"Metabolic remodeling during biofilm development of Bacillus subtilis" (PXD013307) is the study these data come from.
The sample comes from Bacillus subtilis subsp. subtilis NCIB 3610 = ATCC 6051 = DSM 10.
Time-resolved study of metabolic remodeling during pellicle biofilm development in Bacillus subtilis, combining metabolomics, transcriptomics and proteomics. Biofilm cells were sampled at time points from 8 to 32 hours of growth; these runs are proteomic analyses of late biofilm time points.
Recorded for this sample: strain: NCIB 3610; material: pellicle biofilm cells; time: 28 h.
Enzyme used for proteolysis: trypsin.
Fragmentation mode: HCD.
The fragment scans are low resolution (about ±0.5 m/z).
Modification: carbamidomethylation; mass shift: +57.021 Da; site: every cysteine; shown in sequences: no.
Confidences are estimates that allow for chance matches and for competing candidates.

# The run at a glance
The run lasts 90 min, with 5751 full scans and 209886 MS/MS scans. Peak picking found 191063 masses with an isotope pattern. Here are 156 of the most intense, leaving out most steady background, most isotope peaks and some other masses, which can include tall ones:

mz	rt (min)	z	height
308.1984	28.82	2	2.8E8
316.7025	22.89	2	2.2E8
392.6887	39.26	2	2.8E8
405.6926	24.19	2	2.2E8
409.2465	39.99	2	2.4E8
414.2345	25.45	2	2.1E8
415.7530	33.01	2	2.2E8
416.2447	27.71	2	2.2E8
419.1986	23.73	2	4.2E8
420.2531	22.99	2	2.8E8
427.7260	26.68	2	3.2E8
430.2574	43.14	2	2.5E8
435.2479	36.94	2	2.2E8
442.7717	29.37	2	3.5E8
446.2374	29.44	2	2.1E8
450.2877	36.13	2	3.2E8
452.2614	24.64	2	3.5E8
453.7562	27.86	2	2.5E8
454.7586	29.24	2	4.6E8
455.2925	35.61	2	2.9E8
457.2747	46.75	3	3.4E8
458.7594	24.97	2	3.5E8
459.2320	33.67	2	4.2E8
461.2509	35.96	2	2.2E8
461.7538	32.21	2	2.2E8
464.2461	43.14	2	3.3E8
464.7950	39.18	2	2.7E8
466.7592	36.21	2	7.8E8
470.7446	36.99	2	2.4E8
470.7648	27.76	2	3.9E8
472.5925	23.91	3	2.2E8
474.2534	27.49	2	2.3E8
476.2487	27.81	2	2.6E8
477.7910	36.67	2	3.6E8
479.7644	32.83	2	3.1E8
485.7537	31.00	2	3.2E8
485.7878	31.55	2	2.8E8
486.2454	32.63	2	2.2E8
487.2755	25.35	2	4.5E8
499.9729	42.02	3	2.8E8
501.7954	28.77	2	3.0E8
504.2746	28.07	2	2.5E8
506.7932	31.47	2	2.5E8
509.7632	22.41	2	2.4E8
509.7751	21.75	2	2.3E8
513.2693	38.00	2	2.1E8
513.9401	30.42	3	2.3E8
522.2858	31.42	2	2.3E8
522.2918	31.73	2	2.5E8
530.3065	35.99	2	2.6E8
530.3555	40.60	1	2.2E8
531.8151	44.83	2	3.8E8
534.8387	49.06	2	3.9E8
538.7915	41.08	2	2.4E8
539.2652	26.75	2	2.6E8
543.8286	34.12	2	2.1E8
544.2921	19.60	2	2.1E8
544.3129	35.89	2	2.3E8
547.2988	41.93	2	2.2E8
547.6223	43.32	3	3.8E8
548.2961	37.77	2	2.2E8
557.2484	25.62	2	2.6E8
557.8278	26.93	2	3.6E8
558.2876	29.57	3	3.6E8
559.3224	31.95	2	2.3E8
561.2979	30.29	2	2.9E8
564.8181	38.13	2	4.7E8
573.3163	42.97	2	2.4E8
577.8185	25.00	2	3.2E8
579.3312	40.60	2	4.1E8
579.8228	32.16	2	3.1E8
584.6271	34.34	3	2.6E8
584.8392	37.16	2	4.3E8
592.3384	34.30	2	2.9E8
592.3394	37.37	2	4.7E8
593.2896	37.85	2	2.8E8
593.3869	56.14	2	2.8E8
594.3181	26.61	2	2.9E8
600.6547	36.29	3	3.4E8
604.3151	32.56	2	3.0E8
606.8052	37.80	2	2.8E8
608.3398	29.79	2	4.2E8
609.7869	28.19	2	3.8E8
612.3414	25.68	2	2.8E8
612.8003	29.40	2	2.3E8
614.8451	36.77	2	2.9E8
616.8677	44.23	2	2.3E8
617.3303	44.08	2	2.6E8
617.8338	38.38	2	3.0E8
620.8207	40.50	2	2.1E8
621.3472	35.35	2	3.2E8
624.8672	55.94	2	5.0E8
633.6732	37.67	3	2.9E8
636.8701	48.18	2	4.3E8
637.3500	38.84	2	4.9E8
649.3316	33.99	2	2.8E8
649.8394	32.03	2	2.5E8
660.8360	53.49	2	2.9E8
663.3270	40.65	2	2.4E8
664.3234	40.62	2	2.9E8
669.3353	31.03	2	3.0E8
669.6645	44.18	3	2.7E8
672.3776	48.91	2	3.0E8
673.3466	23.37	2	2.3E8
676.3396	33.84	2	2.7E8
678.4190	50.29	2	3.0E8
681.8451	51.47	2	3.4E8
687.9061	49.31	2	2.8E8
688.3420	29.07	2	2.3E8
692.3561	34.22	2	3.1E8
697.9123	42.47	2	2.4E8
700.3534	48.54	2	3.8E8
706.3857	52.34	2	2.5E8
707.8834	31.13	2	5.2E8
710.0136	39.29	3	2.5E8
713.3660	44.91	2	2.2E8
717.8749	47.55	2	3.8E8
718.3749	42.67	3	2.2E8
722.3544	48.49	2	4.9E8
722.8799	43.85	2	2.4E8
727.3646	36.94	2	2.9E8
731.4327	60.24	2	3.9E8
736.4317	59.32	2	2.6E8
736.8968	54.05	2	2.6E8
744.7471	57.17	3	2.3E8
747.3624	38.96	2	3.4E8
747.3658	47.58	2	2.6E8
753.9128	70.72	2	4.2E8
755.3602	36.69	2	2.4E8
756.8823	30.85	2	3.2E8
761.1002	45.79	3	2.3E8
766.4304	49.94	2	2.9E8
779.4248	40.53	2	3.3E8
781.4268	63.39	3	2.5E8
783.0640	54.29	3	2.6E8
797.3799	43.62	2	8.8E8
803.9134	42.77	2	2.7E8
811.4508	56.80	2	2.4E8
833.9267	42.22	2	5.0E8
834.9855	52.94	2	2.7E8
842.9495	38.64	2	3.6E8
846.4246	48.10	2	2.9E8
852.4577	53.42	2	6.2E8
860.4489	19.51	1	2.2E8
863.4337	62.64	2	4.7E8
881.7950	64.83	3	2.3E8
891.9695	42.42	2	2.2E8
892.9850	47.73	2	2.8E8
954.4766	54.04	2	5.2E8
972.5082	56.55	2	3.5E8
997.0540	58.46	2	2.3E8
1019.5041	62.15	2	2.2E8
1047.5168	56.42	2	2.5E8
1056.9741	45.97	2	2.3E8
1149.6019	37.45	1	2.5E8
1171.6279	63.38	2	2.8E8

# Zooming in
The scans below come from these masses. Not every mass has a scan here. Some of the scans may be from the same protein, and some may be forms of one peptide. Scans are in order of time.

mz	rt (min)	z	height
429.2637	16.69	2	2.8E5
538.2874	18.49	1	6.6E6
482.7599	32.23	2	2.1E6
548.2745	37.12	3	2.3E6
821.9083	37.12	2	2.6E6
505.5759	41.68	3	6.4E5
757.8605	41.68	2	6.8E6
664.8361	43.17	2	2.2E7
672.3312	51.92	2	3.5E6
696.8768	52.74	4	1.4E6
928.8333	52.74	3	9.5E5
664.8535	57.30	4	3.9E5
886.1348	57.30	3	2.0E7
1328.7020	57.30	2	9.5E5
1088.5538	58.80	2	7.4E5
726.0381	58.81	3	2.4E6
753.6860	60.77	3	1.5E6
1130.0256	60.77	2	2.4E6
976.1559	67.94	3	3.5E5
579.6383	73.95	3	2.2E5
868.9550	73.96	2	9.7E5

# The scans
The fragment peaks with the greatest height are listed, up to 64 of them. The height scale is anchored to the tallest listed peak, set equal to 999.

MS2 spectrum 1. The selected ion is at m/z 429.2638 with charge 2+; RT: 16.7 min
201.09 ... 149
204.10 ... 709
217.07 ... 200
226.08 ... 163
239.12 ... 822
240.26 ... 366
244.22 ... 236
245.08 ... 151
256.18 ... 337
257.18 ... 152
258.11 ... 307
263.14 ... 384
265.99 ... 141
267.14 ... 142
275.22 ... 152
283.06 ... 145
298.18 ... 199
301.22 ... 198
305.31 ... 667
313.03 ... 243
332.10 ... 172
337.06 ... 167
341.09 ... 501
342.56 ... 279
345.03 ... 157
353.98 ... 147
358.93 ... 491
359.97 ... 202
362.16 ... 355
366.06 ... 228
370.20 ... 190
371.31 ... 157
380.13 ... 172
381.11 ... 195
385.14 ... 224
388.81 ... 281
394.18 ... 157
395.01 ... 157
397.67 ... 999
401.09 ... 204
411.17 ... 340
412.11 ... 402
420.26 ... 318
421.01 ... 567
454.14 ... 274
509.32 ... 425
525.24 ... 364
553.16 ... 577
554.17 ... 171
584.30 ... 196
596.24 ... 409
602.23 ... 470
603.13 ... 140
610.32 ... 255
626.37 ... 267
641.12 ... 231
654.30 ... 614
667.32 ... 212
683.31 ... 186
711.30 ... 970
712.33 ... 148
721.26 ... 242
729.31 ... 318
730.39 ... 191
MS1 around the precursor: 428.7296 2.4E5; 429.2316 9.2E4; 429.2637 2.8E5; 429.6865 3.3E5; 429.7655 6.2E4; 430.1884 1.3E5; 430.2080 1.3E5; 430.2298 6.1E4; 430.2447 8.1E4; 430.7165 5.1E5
Ranked matches:
1) VRPTVTGK | very high, 98%
Labelled peaks: 711.30 is b7; 239.12 is b2-NH3; 204.10 is y2; 654.30 is b6; 602.23 is y6; 256.18 is b2; 420.26 is parent-H2O 2+; 454.14 is b4; 584.30 is y6-H2O; 712.33 is b7 isotope; 603.13 is y6 isotope

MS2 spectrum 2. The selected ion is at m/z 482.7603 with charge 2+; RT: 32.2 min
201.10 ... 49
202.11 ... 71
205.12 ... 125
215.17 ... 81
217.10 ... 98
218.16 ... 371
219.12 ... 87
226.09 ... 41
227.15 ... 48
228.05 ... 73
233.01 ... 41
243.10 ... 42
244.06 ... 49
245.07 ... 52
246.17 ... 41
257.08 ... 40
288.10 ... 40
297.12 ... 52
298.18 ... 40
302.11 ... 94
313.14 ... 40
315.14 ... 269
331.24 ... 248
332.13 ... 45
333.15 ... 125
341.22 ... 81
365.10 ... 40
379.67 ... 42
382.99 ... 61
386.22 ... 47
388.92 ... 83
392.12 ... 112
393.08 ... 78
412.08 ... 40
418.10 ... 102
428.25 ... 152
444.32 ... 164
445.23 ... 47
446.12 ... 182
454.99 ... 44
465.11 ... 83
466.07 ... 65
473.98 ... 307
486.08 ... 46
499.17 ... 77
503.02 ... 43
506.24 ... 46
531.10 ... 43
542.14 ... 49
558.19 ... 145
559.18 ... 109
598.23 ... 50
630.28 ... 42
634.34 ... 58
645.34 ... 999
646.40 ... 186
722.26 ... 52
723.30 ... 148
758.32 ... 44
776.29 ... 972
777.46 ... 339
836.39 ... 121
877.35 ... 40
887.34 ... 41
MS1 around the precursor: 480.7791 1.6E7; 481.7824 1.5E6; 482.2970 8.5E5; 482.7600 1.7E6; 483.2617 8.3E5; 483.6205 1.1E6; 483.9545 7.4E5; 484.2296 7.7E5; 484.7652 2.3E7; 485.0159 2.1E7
Ranked matches:
1) STMSNLLAK | very high, 99%
Labelled peaks: 645.34 is y6; 776.29 is y7; 218.16 is y2; 777.46 is y7 isotope; 473.98 is parent-H2O 2+; 331.24 is y3; 646.40 is y6 isotope; 444.32 is y4; 558.19 is y5; 302.11 is b3-H2O; 388.92 is y7 2+; 634.34 is b6; 201.10 is y2-NH3; 445.23 is y4 isotope; 758.32 is y7-H2O

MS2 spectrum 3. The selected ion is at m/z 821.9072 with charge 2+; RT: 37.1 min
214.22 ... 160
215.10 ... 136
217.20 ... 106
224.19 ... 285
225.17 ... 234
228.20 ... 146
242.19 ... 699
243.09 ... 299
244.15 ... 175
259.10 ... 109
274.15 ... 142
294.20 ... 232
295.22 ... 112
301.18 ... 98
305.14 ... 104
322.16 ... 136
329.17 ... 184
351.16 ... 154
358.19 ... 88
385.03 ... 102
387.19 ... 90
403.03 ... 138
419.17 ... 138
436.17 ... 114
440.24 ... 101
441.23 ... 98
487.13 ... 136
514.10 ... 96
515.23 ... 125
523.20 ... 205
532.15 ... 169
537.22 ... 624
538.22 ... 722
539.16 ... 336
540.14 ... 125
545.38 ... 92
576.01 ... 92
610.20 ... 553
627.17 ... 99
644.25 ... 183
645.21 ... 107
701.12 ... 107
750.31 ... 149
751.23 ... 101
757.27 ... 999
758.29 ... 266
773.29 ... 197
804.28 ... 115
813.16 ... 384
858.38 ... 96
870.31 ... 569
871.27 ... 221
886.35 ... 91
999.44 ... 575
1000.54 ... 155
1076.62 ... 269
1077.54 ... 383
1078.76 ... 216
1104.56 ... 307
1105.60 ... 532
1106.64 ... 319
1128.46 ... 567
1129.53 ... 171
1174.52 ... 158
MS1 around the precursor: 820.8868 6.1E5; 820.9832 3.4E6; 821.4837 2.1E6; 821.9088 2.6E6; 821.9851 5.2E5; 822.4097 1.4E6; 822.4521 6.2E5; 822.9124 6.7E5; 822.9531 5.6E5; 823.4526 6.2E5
Ranked matches:
1) KLSGEEEIFSSNFR | very high, 99%
Labelled peaks: 757.27 is y6; 242.19 is b2; 999.44 is y8; 870.31 is y7; 1128.46 is y9; 610.20 is y5; 813.16 is parent-H2O 2+; 224.19 is b2-H2O; 758.29 is y6 isotope; 871.27 is y7 isotope; 523.20 is y4; 773.29 is b7; 329.17 is b3; 644.25 is b6; 1129.53 is y9 isotope; 214.22 is a2; 1000.54 is y8 isotope; 419.17 is y3-NH3; 487.13 is a5; 322.16 is y2; 515.23 is b5; 436.17 is y3; 305.14 is y2-NH3; 627.17 is b6-NH3; 301.18 is a3; 858.38 is a8; 886.35 is b8; 358.19 is a4

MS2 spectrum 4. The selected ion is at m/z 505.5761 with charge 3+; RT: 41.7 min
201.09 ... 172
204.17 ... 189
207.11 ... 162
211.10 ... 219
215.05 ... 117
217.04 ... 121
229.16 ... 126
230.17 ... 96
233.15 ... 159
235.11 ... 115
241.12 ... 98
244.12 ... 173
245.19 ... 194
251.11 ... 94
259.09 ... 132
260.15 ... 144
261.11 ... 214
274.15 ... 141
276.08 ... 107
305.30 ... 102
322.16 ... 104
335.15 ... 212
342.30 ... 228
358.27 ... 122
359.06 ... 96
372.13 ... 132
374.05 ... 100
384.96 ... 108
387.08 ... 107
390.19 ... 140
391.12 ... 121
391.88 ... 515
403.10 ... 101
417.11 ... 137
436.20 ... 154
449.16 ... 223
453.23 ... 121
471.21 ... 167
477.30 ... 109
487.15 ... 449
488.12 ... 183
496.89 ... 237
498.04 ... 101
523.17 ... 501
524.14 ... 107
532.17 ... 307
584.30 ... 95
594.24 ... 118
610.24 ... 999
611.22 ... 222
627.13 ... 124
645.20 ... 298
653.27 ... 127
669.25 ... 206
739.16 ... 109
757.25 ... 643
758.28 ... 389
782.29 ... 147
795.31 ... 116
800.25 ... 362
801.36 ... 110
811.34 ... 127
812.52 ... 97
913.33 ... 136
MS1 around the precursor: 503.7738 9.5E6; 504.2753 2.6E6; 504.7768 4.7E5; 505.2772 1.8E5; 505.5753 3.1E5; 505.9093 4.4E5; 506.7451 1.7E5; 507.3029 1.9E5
Against scan 3, the neutral mass is about 128.09 Da lighter. The peaks in common include scan 3's y2, y3, y4, y5 and y6. Moved by the same mass: that scan's b3 to 201.09 (b2 here), b5 to 387.08 (b4 here), b7 to 645.20 (b6 here).
Ranked matches:
1) LSGEEEIFSSNFR | very high, 99%
Labelled peaks: 610.24 is y5; 757.25 is y6; 523.17 is y4; 645.20 is b6; 496.89 is b9 2+; 611.22 is y5 isotope; 201.09 is b2; 436.20 is y3; 453.23 is b8 2+; 387.08 is b4; 524.14 is y4 isotope; 322.16 is y2

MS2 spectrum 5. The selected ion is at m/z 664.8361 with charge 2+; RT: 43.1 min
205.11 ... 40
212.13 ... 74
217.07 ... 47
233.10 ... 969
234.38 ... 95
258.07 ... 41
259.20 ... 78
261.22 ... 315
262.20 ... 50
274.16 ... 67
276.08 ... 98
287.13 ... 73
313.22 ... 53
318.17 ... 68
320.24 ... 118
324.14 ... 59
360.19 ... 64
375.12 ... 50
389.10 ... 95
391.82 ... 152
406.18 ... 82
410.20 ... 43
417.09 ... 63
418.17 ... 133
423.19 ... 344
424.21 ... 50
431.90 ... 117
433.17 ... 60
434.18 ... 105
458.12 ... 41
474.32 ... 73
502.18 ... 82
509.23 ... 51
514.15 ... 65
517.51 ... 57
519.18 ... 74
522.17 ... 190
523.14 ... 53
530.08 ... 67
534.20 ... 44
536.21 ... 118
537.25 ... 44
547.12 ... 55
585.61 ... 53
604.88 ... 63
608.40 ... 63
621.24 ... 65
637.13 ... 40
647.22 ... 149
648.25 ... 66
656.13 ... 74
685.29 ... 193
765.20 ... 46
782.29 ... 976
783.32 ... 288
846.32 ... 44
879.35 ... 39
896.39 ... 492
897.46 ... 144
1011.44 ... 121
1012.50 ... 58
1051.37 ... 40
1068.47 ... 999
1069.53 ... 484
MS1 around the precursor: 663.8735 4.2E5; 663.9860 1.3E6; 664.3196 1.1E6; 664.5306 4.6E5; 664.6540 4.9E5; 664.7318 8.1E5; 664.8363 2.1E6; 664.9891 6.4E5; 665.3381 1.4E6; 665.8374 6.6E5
Ranked matches:
1) IFGDNPYVFTR | very high, 99%
Labelled peaks: 1068.47 is y9; 782.29 is y6; 233.10 is a2; 896.39 is y7; 1069.53 is y9 isotope; 423.19 is y3; 261.22 is b2; 783.32 is y6 isotope; 685.29 is y5; 522.17 is y4; 391.82 is y6 2+; 897.46 is y7 isotope; 1011.44 is y8; 276.08 is y2; 406.18 is y3-NH3; 519.18 is a5; 318.17 is b3; 530.08 is b5-NH3; 608.40 is y10 2+; 433.17 is b4; 1012.50 is y8 isotope; 547.12 is b5; 523.14 is y4 isotope; 424.21 is y3 isotope; 258.07 is y2-H2O; 1051.37 is y9-NH3; 879.35 is y7-NH3

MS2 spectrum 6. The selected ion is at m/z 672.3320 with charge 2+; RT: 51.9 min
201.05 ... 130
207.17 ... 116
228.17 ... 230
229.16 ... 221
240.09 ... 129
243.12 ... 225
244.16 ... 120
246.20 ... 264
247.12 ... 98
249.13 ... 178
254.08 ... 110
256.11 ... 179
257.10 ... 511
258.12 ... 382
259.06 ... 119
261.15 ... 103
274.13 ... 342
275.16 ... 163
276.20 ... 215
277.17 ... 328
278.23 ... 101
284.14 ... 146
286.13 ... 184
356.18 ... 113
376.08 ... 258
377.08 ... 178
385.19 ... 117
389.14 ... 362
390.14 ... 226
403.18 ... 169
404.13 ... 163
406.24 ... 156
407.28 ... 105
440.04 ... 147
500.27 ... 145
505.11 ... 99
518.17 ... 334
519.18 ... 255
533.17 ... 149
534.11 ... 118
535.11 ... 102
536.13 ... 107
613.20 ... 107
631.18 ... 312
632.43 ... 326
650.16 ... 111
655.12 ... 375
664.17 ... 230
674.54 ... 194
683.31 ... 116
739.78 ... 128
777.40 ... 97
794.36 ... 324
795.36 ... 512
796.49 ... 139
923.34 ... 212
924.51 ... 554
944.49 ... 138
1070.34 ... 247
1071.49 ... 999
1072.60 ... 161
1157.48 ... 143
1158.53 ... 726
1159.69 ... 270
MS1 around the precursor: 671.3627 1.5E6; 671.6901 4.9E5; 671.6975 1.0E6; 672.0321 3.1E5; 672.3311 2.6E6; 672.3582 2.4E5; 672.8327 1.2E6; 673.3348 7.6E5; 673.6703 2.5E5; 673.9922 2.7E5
Ranked matches:
1) WSFEYLELEK | very high, 99%
Labelled peaks: 389.14 is y3; 274.13 is b2; 518.17 is y4; 794.36 is y6; 631.18 is y5; 246.20 is a2; 1070.34 is y8; 276.20 is y2; 923.34 is y7; 256.11 is b2-H2O; 403.18 is b3-H2O; 500.27 is y4-H2O; 1157.48 is y9

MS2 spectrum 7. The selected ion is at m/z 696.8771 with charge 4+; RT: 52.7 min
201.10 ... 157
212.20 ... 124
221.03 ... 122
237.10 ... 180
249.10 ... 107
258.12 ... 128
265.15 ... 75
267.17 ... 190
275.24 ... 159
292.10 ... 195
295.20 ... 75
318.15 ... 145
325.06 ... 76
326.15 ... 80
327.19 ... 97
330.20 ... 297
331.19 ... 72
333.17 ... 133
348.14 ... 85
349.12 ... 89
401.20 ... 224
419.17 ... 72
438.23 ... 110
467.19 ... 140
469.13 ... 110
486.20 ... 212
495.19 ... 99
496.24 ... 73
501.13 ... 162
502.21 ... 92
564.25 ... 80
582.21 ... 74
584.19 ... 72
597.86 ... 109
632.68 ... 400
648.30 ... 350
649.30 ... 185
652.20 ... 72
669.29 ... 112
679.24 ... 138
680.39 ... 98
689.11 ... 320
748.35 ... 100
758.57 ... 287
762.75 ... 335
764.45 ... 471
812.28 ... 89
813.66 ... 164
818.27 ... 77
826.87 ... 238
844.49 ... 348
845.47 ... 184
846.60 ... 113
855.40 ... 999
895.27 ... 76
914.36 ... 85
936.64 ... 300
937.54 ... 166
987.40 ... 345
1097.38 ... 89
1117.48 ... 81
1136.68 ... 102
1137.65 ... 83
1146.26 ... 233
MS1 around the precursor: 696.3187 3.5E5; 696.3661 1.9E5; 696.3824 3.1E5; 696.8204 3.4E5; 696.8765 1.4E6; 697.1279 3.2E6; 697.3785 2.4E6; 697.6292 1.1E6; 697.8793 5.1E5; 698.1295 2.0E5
Ranked matches:
1) VTFFPGYTYGQFIGAYKPVPIYKK | very high, 99%
Labelled peaks: 855.40 is y15 2+; 764.45 is y20 3+; 632.68 is y11 2+; 648.30 is y5; 844.49 is y7; 987.40 is y17 2+; 762.75 is y13 2+; 689.11 is y12 2+; 936.64 is y16 2+; 330.20 is b3-H2O; 845.47 is y7 isotope; 275.24 is y2; 201.10 is b2; 467.19 is a4; 258.12 is y2-NH3; 438.23 is y3; 495.19 is b4; 1097.38 is y19 2+; 812.28 is b7; 348.14 is b3; 1117.48 is b20 2+; 564.25 is a5

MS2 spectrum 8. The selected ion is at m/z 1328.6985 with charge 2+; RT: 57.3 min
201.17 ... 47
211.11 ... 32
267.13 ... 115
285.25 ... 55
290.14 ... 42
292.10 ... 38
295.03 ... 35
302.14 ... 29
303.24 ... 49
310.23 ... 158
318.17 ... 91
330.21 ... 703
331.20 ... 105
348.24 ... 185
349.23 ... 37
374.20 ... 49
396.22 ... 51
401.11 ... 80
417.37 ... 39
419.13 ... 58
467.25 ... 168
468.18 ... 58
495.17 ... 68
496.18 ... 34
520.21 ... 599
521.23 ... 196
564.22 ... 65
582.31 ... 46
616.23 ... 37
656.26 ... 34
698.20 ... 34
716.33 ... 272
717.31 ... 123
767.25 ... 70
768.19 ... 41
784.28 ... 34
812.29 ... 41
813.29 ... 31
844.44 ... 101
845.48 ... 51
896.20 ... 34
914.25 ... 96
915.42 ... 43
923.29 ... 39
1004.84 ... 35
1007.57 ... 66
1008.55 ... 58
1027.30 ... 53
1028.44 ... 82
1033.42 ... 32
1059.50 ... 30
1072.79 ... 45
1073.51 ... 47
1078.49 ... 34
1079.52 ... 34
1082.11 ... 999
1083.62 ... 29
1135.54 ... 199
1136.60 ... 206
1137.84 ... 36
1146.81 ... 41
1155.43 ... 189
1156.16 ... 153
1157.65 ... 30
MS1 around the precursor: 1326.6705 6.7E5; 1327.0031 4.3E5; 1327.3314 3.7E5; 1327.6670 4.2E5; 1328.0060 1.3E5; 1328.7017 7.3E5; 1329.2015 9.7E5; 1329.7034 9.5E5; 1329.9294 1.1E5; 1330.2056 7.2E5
Compared with scan 7, the neutral mass is about 128.10 Da lighter. The peaks in common include scan 7's b2, b3, b4 and b7. Moved by the same mass: scan 7's y3 to 310.23 (y2 here), y5 to 520.21 (y4 here), y7 to 716.33 (y6 here).
Ranked matches:
1) VTFFPGYTYGQFIGAYKPVPIYK | very high, 99%
Labelled peaks: 330.21 is b3-H2O; 520.21 is y4; 716.33 is y6; 1135.54 is y10; 521.23 is y4 isotope; 1155.43 is y20 2+; 348.24 is b3; 467.25 is a4; 310.23 is y2; 717.31 is y6 isotope; 844.44 is y7; 495.17 is b4; 1007.57 is y8; 564.22 is a5; 845.48 is y7 isotope; 201.17 is b2; 812.29 is b7; 292.10 is y2-H2O; 1078.49 is y9; 784.28 is a7

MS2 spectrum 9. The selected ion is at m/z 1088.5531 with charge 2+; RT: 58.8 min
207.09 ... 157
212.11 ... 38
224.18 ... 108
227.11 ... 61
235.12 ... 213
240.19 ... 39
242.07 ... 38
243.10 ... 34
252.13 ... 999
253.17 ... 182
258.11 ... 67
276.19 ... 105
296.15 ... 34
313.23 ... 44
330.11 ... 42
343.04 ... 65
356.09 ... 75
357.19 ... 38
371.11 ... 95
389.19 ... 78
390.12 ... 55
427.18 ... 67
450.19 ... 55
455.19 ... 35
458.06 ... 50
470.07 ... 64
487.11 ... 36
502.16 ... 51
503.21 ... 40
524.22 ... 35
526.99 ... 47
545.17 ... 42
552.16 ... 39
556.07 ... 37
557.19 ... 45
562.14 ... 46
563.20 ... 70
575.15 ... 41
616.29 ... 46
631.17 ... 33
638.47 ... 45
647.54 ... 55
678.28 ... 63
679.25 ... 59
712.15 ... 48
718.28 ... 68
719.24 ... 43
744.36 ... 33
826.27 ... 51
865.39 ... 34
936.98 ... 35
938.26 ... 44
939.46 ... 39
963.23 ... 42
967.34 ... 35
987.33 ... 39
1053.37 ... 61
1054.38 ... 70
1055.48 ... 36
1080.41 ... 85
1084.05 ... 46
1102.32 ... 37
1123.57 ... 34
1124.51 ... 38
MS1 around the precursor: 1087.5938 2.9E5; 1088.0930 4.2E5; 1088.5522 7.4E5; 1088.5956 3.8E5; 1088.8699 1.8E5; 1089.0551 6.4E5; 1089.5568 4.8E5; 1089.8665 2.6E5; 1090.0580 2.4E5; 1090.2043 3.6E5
Ranked matches:
1) HNPTIDFLNASTFSELIEK | very high, 99%
Labelled peaks: 252.13 is b2; 235.12 is b2-NH3; 224.18 is a2; 276.19 is y2; 371.11 is y3-H2O; 1080.41 is parent-NH3 2+; 389.19 is y3; 563.20 is b5; 718.28 is y6; 258.11 is y2-H2O; 678.28 is b6; 1053.37 is y9; 450.19 is b4; 502.16 is y4; 545.17 is b5-H2O; 1124.51 is y10; 1123.57 is b10; 865.39 is y7

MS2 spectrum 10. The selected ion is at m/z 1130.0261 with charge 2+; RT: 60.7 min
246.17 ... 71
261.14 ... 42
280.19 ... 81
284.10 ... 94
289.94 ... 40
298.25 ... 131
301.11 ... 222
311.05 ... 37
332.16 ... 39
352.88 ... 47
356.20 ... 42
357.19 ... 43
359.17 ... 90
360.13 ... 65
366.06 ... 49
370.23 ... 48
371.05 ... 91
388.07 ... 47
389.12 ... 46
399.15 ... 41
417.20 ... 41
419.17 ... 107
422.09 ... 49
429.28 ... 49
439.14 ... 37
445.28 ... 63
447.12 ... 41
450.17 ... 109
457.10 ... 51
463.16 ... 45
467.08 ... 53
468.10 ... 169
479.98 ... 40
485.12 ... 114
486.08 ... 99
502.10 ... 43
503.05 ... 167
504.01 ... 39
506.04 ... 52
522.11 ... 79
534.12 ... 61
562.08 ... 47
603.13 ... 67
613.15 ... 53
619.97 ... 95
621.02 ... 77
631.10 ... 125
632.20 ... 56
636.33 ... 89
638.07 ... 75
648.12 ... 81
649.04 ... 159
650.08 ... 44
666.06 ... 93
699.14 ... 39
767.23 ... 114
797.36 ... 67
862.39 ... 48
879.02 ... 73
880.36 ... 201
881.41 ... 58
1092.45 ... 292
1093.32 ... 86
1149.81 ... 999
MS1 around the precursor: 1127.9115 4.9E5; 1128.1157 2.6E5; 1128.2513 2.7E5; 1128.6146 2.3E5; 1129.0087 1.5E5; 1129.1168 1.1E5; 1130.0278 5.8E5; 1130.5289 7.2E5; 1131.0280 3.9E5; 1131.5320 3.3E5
Ranked matches:
1) NGESDYPVTFGPDIMNYLAR | very high, 99%
Labelled peaks: 1149.81 is y10; 1092.45 is y9; 301.11 is b3; 880.36 is y7; 503.05 is b5; 649.04 is b6-NH3 or y11 2+; 767.23 is y6; 485.12 is b5-H2O; 284.10 is b3-NH3; 666.06 is b6; 371.05 is b4-NH3; 359.17 is y3; 636.33 is y5; 648.12 is b6-H2O; 522.11 is y4; 638.07 is a6; 879.02 is y15 2+; 246.17 is y2; 797.36 is y14 2+; 881.41 is y7 isotope; 388.07 is b4; 504.01 is b5 isotope

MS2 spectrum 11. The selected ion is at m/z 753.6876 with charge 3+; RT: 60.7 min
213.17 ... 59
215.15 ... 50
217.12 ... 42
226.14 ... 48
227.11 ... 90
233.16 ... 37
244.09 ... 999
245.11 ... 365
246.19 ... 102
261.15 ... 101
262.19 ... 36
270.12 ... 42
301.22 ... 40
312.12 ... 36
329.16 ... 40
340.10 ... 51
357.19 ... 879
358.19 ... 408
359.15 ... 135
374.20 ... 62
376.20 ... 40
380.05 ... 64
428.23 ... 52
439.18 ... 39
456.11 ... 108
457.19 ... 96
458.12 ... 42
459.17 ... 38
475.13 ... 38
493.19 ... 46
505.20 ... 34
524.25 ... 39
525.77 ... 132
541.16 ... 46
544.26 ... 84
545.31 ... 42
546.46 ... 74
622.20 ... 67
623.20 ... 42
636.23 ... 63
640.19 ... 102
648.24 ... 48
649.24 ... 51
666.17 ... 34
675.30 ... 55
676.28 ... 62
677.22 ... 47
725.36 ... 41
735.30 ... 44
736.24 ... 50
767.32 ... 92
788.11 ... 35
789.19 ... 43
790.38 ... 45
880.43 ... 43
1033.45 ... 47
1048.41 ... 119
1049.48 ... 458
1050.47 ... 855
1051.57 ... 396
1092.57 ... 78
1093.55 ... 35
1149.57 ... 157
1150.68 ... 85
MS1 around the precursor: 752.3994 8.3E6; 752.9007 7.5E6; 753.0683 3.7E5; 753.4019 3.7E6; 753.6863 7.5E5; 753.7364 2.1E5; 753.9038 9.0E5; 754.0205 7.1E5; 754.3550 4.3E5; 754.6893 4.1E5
Same neutral mass as scan 10, in a different charge state and at about the same time. Recurring here: scan 10's b3, b6, y5, y6, y7, y9 and y10.
Ranked matches:
1) NGESDYPVTFGPDIMNYLAR | high, 90%
Labelled peaks: 1149.57 is y10; 640.19 is y11-H2O 2+ or y11-NH3 2+; 767.32 is y6; 1150.68 is y10 isotope; 1092.57 is y9; 636.23 is y5; 648.24 is b6-H2O; 880.43 is y7; 301.22 is b3; 1093.55 is y9 isotope; 666.17 is b6; 505.20 is y4-NH3

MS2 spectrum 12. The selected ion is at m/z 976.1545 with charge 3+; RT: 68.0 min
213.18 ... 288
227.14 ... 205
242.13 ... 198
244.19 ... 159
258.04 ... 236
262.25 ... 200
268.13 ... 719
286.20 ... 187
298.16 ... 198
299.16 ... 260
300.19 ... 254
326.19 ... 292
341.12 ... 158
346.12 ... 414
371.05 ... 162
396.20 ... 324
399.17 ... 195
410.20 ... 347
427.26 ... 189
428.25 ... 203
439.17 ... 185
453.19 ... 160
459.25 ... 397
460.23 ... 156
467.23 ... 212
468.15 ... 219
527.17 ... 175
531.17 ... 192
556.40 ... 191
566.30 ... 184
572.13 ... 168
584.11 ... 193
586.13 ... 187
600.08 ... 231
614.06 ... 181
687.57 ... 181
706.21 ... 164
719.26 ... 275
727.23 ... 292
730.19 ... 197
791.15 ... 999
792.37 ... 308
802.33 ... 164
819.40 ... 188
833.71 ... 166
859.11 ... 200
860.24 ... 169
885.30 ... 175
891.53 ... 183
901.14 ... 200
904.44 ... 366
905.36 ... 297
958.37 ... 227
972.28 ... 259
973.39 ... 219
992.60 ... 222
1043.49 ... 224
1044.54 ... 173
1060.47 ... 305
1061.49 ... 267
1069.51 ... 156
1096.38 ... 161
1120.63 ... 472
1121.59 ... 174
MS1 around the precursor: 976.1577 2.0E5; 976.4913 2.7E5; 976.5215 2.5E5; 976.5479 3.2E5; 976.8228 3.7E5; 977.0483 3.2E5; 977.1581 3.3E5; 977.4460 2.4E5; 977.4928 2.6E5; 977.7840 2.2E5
Ranked matches:
1) LPSNFFIWATM[+15.9949]NNADQGVLPLDTAFK | high, 90%
Labelled peaks: 791.15 is y7; 904.44 is y8; 410.20 is b7 2+; 396.20 is y7 2+; 1060.47 is y10; 1043.49 is y10-NH3; 298.16 is b3; 819.40 is b7; 1044.54 is y10-NH3 isotope; 706.21 is b6; 802.33 is b7-NH3 or y15 2+

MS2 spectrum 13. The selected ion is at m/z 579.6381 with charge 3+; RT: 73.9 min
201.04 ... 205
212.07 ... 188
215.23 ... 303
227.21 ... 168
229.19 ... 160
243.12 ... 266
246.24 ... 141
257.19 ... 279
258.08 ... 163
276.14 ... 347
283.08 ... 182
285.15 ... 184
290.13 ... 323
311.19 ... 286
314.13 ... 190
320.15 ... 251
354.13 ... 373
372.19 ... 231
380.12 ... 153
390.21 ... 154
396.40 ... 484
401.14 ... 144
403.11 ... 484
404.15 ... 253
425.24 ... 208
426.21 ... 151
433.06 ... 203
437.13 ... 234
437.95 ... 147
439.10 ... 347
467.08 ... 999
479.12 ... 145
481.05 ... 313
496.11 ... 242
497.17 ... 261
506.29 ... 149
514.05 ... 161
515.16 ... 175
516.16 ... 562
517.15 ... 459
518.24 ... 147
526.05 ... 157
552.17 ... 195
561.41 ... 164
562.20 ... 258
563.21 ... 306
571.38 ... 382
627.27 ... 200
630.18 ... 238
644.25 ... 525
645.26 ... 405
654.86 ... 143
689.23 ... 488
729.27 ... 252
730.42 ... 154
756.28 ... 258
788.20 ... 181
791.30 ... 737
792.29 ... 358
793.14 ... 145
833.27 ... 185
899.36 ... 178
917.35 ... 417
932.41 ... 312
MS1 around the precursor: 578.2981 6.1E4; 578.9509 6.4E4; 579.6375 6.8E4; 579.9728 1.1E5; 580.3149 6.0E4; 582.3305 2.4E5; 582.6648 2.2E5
Ranked matches:
1) ANAASVFGDIFQLLDR | very high, 99%
Labelled peaks: 791.30 is y6; 516.16 is y4; 644.25 is y5; 403.11 is y3; 792.29 is y6 isotope; 290.13 is y2; 497.17 is b6-NH3; 496.11 is b6-H2O; 627.27 is y5-NH3; 833.27 is b9

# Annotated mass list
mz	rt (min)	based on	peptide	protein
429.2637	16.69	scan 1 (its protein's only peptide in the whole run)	VRPTVTGK	ctaB2 (rests on one peptide)
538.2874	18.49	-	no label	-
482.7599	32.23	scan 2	STMSNLLAK	tagH
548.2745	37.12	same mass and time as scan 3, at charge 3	KLSGEEEIFSSNFR	ydiS
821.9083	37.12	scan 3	KLSGEEEIFSSNFR	ydiS
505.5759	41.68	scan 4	LSGEEEIFSSNFR	ydiS
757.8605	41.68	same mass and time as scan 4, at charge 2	LSGEEEIFSSNFR	ydiS
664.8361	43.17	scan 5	IFGDNPYVFTR	ydiS
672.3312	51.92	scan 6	WSFEYLELEK	ydiS
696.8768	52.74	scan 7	VTFFPGYTYGQFIGAYKPVPIYKK	ydiS
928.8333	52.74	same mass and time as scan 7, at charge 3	VTFFPGYTYGQFIGAYKPVPIYKK	ydiS
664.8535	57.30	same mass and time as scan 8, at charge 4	VTFFPGYTYGQFIGAYKPVPIYK	ydiS
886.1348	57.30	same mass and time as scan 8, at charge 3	VTFFPGYTYGQFIGAYKPVPIYK	ydiS
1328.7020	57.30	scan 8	VTFFPGYTYGQFIGAYKPVPIYK	ydiS
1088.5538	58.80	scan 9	HNPTIDFLNASTFSELIEK	ydiS
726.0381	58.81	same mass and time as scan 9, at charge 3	HNPTIDFLNASTFSELIEK	ydiS
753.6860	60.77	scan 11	NGESDYPVTFGPDIMNYLAR	ydiS
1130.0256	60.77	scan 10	NGESDYPVTFGPDIMNYLAR	ydiS
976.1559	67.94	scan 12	LPSNFFIWATM[+15.9949]NNADQGVLPLDTAFK	ydiS
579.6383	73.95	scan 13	ANAASVFGDIFQLLDR	ydiS
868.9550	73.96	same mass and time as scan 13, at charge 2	ANAASVFGDIFQLLDR	ydiS

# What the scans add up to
- Scans 3, 4, 5, 6, 7, 8, 9, 10, 11, 12 and 13: 10 peptides of Type II restriction enzyme BsuMI component YdiS (ydiS, O34885). These scans cover residues 55-102, 146-161, 164-183, 193-218, 221-230 and 305-323 of its 343 residues.